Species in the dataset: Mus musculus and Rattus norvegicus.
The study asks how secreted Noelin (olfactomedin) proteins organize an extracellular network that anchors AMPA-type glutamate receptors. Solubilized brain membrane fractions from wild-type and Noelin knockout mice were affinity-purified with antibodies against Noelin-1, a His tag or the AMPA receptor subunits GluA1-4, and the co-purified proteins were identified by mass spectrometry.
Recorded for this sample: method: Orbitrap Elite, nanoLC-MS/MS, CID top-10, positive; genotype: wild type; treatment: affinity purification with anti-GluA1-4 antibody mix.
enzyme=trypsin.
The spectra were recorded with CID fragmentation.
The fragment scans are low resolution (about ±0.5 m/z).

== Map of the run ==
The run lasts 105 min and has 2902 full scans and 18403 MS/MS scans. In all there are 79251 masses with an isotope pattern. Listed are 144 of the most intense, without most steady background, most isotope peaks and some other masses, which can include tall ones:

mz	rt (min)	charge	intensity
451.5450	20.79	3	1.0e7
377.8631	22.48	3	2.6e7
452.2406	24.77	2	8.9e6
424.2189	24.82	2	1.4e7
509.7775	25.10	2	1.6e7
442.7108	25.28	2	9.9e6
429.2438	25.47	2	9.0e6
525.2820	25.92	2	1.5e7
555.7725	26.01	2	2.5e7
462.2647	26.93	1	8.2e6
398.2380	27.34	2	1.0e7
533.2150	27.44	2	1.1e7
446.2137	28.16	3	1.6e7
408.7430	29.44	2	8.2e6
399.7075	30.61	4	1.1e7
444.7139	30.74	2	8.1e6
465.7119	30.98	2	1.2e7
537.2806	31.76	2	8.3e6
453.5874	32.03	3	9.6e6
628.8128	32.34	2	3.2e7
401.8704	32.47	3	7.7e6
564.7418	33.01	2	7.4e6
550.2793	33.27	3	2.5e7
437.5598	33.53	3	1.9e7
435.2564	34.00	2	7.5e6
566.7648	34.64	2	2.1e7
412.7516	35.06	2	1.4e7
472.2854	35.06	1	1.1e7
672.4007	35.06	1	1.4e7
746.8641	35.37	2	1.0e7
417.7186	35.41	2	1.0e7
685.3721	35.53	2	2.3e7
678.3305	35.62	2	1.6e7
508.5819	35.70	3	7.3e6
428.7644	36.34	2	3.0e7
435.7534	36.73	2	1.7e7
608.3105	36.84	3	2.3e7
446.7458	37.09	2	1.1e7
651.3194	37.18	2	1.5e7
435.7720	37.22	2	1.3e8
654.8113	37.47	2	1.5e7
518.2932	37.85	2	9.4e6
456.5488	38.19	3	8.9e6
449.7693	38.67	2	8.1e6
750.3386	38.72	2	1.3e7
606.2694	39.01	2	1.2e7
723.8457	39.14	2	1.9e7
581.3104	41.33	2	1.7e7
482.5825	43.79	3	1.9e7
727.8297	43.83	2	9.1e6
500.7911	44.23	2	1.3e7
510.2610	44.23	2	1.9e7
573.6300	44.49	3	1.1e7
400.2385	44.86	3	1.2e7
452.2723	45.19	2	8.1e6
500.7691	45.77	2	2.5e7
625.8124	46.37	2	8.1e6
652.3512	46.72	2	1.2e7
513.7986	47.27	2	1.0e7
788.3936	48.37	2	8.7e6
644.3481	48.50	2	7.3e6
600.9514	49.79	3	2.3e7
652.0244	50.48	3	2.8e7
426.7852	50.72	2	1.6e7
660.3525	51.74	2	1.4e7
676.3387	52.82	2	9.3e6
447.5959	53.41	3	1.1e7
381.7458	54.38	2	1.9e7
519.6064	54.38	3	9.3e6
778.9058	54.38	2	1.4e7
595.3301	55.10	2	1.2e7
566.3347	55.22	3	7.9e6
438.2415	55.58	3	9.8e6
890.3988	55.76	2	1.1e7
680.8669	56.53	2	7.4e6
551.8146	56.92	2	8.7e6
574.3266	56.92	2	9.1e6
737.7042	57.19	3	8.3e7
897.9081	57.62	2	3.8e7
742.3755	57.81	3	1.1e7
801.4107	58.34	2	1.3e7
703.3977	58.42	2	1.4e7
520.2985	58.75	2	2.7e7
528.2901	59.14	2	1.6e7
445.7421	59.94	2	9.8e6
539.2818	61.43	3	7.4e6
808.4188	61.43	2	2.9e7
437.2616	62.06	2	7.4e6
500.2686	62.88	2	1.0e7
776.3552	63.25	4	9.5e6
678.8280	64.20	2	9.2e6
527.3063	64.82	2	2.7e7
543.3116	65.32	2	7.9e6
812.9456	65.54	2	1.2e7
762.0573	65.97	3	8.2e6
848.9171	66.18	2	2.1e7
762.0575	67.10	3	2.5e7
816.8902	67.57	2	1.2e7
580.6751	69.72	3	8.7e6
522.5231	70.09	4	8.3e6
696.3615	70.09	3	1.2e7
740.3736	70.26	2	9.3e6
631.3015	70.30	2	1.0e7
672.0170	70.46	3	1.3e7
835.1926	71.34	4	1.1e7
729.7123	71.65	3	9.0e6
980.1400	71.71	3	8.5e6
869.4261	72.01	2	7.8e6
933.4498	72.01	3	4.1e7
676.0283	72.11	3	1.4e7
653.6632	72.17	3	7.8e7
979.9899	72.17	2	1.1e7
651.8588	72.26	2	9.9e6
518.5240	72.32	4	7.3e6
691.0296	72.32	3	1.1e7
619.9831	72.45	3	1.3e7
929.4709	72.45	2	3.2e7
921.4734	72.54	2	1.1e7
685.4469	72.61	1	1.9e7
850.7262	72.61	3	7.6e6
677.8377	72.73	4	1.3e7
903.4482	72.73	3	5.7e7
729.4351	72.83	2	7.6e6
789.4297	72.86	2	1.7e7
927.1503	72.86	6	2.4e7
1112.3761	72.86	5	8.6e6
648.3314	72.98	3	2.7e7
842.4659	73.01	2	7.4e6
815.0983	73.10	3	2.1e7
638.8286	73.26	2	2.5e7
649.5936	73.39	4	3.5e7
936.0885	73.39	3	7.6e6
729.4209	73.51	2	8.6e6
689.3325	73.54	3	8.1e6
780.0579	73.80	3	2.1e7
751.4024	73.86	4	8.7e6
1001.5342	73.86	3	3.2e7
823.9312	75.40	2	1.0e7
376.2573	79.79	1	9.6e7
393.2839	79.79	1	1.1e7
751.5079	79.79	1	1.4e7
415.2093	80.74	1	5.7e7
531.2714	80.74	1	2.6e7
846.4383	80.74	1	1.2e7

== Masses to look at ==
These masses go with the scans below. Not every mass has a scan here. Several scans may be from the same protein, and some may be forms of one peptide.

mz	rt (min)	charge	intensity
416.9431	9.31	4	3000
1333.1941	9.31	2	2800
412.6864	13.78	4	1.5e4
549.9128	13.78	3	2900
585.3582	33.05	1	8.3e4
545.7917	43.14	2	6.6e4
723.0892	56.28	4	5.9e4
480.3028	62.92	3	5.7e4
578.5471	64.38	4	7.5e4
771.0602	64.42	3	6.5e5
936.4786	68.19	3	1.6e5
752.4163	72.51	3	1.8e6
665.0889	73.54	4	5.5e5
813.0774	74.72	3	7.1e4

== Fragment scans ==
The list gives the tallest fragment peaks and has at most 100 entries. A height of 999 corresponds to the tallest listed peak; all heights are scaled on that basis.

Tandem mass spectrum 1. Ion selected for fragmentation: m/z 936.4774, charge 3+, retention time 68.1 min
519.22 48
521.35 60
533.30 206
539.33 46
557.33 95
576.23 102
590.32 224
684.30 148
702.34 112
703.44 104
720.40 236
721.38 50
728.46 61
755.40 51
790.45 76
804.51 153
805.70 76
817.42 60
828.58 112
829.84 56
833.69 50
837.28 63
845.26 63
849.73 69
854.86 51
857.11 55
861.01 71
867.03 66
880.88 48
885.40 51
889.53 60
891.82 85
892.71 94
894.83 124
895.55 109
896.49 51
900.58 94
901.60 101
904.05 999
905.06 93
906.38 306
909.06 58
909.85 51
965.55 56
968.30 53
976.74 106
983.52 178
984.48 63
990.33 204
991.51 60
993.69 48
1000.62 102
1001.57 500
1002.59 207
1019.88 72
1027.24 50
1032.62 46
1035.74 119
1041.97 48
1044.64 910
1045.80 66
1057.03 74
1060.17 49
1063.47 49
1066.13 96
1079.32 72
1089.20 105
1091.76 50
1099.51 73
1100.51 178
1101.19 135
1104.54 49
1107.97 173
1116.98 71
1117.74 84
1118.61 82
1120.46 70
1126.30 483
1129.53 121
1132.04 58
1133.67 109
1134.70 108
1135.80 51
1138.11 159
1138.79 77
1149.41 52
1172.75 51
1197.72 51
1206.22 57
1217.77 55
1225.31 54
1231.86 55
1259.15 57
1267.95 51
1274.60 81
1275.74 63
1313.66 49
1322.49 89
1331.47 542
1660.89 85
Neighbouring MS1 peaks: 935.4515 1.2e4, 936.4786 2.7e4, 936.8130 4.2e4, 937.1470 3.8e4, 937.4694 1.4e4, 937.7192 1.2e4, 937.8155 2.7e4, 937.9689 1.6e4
Identified fragments: {"533.30": "y4", "590.32": "y5", "703.44": "y6", "804.51": "y7", "904.05": "y18++", "1044.64": "y21++", "1126.30": "y22++", "557.33": "b6", "720.40": "b7", "817.42": "b8", "1001.57": "b10", "1197.72": "b12", "1138.11": "b24++", "1331.47": "b27++", "1035.74": "y21-H2O++", "702.34": "b7-H2O", "983.52": "b10-H2O", "828.58": "b17-H2O++", "900.58": "b19-H2O++", "1100.51": "b23-H2O++", "721.38": "b7 M+1", "805.70": "y7 M+1", "984.48": "b10-H2O M+1"}
Match: TTAPSVYPLAPVC[Carbamidomethyl]GGTTGSSVTLGC[Propionamide]LVK
Confidence: tentative

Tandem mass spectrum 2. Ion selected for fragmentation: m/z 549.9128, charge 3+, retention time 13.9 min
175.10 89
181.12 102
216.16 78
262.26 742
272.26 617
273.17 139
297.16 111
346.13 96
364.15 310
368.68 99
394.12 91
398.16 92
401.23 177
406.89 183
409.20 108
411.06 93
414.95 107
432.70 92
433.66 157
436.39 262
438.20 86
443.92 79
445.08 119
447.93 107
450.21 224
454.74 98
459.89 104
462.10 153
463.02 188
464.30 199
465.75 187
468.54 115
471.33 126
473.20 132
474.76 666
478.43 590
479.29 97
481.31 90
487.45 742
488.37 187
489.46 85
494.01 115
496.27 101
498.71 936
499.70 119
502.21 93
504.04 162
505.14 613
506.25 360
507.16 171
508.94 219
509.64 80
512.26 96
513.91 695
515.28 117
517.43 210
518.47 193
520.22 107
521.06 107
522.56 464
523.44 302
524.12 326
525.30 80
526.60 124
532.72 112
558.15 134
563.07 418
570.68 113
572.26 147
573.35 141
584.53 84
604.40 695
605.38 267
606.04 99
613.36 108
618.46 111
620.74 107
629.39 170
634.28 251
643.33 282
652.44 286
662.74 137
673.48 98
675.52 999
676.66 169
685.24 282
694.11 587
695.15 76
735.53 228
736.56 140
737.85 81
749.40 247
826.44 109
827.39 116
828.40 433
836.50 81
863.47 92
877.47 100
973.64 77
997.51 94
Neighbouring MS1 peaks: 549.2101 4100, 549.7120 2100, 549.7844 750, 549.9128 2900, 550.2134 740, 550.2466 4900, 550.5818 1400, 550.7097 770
Identified fragments: {"175.10": "y1", "262.26": "y2", "505.14": "y4", "604.40": "y5", "675.52": "y6", "406.89": "y7++", "450.21": "y8++", "498.71": "y9++", "563.07": "y10++", "474.76": "y12+++", "364.15": "b3", "524.12": "b4", "652.44": "b5", "749.40": "b6", "836.50": "b7", "973.64": "b8", "487.45": "b8++", "522.56": "b9++", "572.26": "b10++", "629.39": "b11++", "694.11": "b12++", "478.43": "b8-H2O++", "513.91": "b9-H2O++", "525.30": "b4 M+1", "605.38": "y5 M+1", "676.66": "y6 M+1"}
Match: [Gln->pyro-Glu]-QDHC[Carbamidomethyl]KPSHAVNESR
Confidence: firm

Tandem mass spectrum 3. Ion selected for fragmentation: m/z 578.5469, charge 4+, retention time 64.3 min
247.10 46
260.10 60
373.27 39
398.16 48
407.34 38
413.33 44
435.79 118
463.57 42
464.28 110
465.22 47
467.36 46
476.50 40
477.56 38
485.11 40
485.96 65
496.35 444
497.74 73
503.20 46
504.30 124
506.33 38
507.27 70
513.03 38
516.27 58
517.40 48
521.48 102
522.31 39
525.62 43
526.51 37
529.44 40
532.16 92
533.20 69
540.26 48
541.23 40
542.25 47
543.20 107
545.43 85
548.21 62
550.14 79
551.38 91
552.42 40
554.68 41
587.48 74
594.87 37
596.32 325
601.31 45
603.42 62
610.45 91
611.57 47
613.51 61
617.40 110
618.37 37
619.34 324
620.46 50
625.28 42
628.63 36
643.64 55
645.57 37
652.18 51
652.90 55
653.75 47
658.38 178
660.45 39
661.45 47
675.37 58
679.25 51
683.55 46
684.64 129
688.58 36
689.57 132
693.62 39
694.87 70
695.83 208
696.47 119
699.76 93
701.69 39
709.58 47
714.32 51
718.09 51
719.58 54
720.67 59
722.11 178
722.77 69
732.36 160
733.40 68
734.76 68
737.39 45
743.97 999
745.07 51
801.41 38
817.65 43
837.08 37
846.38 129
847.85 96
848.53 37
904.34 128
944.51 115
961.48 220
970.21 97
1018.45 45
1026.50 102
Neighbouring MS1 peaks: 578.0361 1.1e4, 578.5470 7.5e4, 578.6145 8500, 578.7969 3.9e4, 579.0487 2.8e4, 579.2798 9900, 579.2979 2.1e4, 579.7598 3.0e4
Identified fragments: {"260.10": "y2", "373.27": "y3", "504.30": "y4", "617.40": "y5", "732.36": "y6", "846.38": "y7", "961.48": "y8", "695.83": "y18+++", "619.34": "b11++", "847.85": "b15++", "904.34": "b16++", "970.21": "b17++", "1026.50": "b18++", "944.51": "y8-NH3", "658.38": "b6-H2O", "610.45": "b11-H2O++", "618.37": "y5 M+1"}
Match: IITHPNFNGNT[Formyl]LDNDIMLIK
Confidence: good

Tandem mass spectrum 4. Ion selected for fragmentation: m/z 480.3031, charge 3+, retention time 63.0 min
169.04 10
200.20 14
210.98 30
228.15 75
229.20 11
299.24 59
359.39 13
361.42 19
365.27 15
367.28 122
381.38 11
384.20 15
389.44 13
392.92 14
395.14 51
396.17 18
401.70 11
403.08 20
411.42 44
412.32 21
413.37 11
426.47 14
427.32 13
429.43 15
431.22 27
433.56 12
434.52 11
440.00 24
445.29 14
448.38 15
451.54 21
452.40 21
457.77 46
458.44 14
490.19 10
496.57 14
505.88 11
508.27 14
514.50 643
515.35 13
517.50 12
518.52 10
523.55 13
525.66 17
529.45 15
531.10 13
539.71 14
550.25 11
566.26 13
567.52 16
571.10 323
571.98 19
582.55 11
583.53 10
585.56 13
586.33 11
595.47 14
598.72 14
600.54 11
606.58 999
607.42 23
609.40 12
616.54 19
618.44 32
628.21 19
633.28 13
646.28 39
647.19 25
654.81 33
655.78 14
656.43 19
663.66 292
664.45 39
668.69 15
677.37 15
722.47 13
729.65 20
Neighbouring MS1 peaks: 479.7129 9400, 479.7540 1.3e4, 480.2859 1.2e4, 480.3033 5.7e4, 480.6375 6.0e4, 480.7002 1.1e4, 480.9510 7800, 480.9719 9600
Identified fragments: {"729.65": "y6", "457.77": "y8++", "514.50": "y9++", "571.10": "y10++", "606.58": "y11++", "663.66": "y12++", "228.15": "b2", "299.24": "b3"}
Match: LNAILGQIVKLEK
Confidence: firm

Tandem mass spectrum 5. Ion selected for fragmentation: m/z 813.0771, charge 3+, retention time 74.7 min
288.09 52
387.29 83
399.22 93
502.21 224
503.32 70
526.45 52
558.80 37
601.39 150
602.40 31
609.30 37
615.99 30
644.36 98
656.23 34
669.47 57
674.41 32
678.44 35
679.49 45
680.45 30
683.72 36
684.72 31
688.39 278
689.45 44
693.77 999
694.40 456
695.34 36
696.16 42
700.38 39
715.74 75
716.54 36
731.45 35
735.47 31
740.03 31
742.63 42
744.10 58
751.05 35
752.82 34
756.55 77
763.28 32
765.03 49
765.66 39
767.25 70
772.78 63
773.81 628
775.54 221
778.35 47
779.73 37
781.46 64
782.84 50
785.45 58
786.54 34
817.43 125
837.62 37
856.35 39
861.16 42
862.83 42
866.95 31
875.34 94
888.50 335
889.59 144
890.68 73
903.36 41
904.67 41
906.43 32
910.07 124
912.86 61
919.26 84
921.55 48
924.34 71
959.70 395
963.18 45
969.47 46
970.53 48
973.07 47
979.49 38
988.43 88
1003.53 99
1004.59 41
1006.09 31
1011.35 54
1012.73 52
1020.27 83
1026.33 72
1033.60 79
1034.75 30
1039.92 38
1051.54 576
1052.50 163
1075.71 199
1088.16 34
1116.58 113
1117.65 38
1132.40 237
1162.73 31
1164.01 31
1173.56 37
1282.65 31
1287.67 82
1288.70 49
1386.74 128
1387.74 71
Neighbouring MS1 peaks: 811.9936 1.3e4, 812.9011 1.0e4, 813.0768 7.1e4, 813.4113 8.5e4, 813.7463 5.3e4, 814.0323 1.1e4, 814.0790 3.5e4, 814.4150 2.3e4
Identified fragments: {"387.29": "y3", "601.39": "y5", "688.39": "y6", "817.43": "y7", "888.50": "y8", "1051.54": "y9", "1020.27": "y18++", "399.22": "b4", "609.30": "b6", "856.35": "b8", "1003.53": "b9", "1116.58": "b10", "1173.56": "b11", "1287.67": "b12", "644.36": "b12++", "1386.74": "b13", "693.77": "b13++", "775.54": "b14++", "875.34": "b16++", "919.26": "b17++", "1075.71": "b20++", "1132.40": "b21++", "910.07": "b17-H2O++", "959.70": "b18-H2O++", "502.21": "y4 or b9++", "602.40": "y5 M+1", "689.45": "y6 M+1", "889.59": "y8 M+1", "1004.59": "b9 M+1", "1052.50": "y9 M+1", "1117.65": "b10 M+1", "1288.70": "b12 M+1", "1387.74": "b13 M+1"}
Match: APVMPLSC[Carbamidomethyl]FLGNVYAESVDVLR
Confidence: firm

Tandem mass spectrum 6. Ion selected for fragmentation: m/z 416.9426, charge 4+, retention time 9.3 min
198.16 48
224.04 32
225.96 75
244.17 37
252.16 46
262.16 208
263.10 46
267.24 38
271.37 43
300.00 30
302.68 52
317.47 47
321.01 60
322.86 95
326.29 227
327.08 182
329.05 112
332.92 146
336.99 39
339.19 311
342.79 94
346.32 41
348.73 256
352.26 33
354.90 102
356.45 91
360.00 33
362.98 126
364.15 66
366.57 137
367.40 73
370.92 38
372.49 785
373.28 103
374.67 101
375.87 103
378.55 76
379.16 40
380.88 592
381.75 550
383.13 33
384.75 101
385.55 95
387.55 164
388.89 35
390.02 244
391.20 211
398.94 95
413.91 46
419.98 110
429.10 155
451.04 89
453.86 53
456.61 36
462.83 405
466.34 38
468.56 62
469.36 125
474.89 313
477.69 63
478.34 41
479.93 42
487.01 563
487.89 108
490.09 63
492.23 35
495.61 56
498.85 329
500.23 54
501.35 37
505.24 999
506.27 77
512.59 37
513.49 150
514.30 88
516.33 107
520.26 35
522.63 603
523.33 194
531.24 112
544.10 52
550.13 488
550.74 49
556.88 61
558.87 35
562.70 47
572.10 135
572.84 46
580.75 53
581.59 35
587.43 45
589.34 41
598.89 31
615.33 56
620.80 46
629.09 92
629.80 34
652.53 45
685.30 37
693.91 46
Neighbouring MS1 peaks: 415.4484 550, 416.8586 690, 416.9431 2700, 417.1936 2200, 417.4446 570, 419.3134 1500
Compared with scan 2, this peptide measures about 17.02 Da heavier. Shared peaks include that scan's y2, y4, y9++ and y12+++. Moved by the same mass, divided by the ion's charge: scan 2's b9++ to 531.24.
Identified fragments: {"262.16": "y2", "505.24": "y4", "498.85": "y9++", "474.89": "y12+++", "531.24": "b9++", "506.27": "y4 M+1"}
Match: QDHC[Carbamidomethyl]KPSHAVNESR
Confidence: firm

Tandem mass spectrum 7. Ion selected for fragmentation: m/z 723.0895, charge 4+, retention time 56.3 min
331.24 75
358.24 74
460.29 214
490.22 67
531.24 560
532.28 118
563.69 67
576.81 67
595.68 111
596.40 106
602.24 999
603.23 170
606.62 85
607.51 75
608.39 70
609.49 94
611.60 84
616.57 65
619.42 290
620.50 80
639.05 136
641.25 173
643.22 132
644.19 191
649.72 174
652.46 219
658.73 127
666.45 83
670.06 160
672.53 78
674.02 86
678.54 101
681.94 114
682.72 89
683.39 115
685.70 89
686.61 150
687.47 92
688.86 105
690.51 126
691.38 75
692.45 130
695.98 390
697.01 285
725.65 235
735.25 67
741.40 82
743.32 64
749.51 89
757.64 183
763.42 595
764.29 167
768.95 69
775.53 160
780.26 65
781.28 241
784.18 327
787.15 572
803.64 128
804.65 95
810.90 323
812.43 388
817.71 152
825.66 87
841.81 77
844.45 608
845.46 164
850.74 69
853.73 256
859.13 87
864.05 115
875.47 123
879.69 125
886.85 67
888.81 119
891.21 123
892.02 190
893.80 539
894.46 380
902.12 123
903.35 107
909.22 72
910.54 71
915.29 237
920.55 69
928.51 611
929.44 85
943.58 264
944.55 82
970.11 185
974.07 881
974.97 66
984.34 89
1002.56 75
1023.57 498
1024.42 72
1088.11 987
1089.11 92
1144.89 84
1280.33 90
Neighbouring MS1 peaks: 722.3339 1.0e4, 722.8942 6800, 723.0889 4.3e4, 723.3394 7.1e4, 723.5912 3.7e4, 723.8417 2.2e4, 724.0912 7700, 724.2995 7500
Identified fragments: {"331.24": "y3", "460.29": "y4", "531.24": "y5", "602.24": "y6", "358.24": "y7++", "844.45": "y8", "943.58": "y9", "784.18": "b13++", "812.43": "b14++", "893.80": "b15++", "974.07": "b16++", "1023.57": "b17++", "1088.11": "b18++", "763.42": "b19+++", "787.15": "b20+++", "810.90": "b21+++", "532.28": "y5 M+1", "603.23": "y6 M+1", "845.46": "y8 M+1", "944.55": "y9 M+1"}
Match: KNANQFEGNDRYEGYC[Carbamidomethyl]VELAAEIAK
Confidence: firm

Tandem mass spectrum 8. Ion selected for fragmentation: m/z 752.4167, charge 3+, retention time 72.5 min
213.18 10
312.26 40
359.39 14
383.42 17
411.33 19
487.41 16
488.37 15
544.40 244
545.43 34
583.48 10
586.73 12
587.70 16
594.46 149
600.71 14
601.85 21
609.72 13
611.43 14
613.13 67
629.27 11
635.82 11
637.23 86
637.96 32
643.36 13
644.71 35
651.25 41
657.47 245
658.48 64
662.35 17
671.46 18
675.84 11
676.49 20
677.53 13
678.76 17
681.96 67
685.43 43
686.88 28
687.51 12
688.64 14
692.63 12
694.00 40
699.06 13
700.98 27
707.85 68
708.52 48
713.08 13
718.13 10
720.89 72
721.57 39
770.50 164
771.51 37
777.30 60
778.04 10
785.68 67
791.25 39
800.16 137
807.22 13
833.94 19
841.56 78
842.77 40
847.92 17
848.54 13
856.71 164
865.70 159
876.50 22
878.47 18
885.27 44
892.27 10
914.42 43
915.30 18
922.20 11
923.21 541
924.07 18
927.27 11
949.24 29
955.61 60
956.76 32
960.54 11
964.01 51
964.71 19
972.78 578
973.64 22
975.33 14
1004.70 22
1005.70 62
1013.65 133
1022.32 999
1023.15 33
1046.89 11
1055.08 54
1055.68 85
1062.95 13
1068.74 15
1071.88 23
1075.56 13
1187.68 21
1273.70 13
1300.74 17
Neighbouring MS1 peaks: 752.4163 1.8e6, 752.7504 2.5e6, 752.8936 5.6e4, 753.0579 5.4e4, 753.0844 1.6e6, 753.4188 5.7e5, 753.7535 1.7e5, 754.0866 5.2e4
Identified fragments: {"544.40": "y5", "657.47": "y6", "770.50": "y7", "841.56": "y8", "955.61": "y9", "613.13": "y11++", "720.89": "y13++", "785.68": "y14++", "865.70": "y15++", "923.21": "y16++", "972.78": "y17++", "1022.32": "y18++", "1071.88": "y19++", "312.26": "b3", "1187.68": "b10", "594.46": "b10++", "707.85": "b12++", "800.16": "b14++", "949.24": "b17++", "1005.70": "b18++", "1055.08": "b19++", "856.71": "b15++ or y15-H2O++", "545.43": "y5 M+1", "658.48": "y6 M+1", "771.51": "y7 M+1", "956.76": "y9 M+1"}
Match: LVVVDC[Carbamidomethyl]ESERLNAILGQIVK
Confidence: firm

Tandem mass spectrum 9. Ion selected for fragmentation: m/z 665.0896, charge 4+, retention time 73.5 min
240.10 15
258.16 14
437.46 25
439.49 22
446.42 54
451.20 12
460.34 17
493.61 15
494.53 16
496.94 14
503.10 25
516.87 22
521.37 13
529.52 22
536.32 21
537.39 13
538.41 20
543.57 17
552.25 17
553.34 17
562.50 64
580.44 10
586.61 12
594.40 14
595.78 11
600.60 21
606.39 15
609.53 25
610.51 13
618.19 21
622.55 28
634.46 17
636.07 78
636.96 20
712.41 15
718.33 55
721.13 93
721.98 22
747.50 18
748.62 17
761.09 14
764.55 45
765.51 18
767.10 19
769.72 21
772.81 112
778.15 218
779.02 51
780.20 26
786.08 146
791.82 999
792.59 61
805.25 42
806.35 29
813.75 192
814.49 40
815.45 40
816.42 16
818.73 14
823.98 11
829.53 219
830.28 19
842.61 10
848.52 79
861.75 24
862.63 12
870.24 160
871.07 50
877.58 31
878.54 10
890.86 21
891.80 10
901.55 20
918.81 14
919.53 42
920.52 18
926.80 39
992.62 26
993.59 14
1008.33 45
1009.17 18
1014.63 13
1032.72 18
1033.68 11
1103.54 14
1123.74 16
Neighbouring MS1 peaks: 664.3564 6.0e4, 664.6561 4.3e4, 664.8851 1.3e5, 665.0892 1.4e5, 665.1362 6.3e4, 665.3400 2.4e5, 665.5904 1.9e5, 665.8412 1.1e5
Identified fragments: {"536.32": "y4", "764.55": "y6", "877.58": "y7", "439.49": "y7++", "992.62": "y8", "562.50": "y9++", "636.07": "y10++", "721.13": "y12++", "778.15": "y13++", "813.75": "y14++", "870.24": "y15++", "926.80": "y16++", "1008.33": "y17++", "772.81": "y19+++", "791.82": "y20+++", "829.53": "y21+++", "919.53": "b8", "516.87": "b9++", "609.53": "b11++", "765.51": "y6 M+1", "878.54": "y7 M+1", "920.52": "b8 M+1", "993.59": "y8 M+1"}
Match: N[Deamidated]GIGYHYILANLGFMDIDLNKFK
Confidence: good

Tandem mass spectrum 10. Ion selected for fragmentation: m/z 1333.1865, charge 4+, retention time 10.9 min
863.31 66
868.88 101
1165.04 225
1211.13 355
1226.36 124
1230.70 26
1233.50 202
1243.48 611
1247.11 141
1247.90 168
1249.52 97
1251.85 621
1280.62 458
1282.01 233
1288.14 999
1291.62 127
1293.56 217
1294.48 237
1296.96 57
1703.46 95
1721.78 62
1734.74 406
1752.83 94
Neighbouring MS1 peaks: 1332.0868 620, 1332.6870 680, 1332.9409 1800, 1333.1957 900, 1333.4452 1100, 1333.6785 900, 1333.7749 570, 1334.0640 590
Identified fragments: none
Match: not identified

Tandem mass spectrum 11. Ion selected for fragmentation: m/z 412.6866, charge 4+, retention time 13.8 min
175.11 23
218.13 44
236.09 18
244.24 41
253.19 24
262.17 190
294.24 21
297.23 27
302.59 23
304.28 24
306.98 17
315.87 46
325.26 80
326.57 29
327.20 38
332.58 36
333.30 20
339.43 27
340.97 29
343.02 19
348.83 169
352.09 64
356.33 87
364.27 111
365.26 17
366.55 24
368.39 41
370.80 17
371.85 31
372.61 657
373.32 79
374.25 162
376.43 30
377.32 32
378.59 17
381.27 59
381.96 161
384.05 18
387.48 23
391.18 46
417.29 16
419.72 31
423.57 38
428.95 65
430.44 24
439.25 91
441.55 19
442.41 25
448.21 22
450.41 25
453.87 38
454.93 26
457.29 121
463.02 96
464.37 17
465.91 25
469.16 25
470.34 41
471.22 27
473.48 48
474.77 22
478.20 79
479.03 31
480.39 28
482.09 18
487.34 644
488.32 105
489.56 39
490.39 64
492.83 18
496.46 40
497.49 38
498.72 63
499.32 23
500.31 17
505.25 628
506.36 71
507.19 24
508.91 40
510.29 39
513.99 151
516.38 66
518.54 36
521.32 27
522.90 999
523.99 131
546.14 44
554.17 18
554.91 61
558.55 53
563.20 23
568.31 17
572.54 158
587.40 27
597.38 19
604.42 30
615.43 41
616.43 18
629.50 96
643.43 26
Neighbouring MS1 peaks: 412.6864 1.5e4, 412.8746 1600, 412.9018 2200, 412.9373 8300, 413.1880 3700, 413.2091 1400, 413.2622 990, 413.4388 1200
Same neutral mass as scan 2, at another charge and at about the same time. Shared peaks include that scan's b3, b8++, b9++, b10++, b11++, y1, y2 and y4.
Identified fragments: {"175.11": "y1", "262.17": "y2", "391.18": "y3", "505.25": "y4", "364.27": "b3", "487.34": "b8++", "522.90": "b9++", "348.83": "b9+++", "572.54": "b10++", "381.96": "b10+++", "629.50": "b11++", "463.02": "b12+++", "374.25": "y3-NH3", "513.99": "b9-H2O++", "365.26": "b3 M+1", "506.36": "y4 M+1"}
Match: [Gln->pyro-Glu]-QDHC[Carbamidomethyl]KPSHAVNESR
Confidence: firm

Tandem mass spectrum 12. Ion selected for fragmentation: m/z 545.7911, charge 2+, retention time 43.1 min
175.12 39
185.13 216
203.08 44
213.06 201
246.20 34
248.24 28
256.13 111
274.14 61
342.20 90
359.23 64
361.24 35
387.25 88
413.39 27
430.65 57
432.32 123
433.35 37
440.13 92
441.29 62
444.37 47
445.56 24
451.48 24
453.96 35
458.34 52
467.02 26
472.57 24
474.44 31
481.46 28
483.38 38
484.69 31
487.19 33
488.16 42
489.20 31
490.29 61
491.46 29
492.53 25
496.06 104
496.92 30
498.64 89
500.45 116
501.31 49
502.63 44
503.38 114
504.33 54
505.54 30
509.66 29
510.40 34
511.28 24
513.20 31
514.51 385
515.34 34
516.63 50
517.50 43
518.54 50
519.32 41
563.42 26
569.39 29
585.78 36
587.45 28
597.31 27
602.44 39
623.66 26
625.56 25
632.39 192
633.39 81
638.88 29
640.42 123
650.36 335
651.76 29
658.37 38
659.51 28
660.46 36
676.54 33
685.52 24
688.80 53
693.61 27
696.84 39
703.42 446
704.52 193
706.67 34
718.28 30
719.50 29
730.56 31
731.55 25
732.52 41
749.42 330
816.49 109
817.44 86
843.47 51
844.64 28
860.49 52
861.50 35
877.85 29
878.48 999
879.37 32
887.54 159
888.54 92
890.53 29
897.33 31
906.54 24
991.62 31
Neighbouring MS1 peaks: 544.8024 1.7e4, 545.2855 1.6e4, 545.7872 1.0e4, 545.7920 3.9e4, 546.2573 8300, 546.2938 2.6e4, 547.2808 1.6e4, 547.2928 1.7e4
Identified fragments: {"248.24": "y2", "361.24": "y3", "490.29": "y4", "650.36": "y5", "749.42": "y6", "878.48": "y7", "991.62": "y8", "213.06": "b2", "342.20": "b3", "843.47": "b7", "632.39": "y5-H2O", "860.49": "y7-H2O", "185.13": "a2", "633.39": "y5-H2O M+1", "844.64": "b7 M+1", "879.37": "y7 M+1"}
Match: VIEVC[Carbamidomethyl]ELTK
Confidence: firm

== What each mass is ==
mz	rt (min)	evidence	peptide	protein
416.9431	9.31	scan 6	QDHC[Carbamidomethyl]KPSHAVNESR	Necab2
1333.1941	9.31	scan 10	unassigned	-
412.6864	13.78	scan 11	[Gln->pyro-Glu]-QDHC[Carbamidomethyl]KPSHAVNESR	Necab2
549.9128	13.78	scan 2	[Gln->pyro-Glu]-QDHC[Carbamidomethyl]KPSHAVNESR	Necab2
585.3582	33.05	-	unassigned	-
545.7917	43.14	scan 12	VIEVC[Carbamidomethyl]ELTK	Phaf1
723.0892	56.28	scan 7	KNANQFEGNDRYEGYC[Carbamidomethyl]VELAAEIAK	Gria1
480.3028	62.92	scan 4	LNAILGQIVKLEK	Gria1
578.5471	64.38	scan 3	IITHPNFNGNT[Formyl]LDNDIMLIK	Trypsin (P00761) of Sus scrofa, a contaminant
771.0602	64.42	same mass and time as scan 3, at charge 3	IITHPNFNGNT[Formyl]LDNDIMLIK	Trypsin (P00761) of Sus scrofa, a contaminant
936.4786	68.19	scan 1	TTAPSVYPLAPVC[Carbamidomethyl]GGTTGSSVTLGC[Propionamide]LVK (only a guess)	Igh, if the peptide is right
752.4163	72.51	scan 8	LVVVDC[Carbamidomethyl]ESERLNAILGQIVK	Gria1
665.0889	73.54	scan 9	N[Deamidated]GIGYHYILANLGFMDIDLNKFK	Gria1
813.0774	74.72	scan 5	APVMPLSC[Carbamidomethyl]FLGNVYAESVDVLR	Phaf1

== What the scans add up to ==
- Scans 4, 7, 8 and 9: 4 peptides of Glutamate receptor 1 (Gria1, P23818). These scans cover residues 199-244 and 424-448 of its 907 residues.
- Scans 5 and 12: 2 peptides of Phagosome assembly factor 1 (Phaf1, Q922R1). These scans cover residues 78-86 and 184-205 of its 422 residues.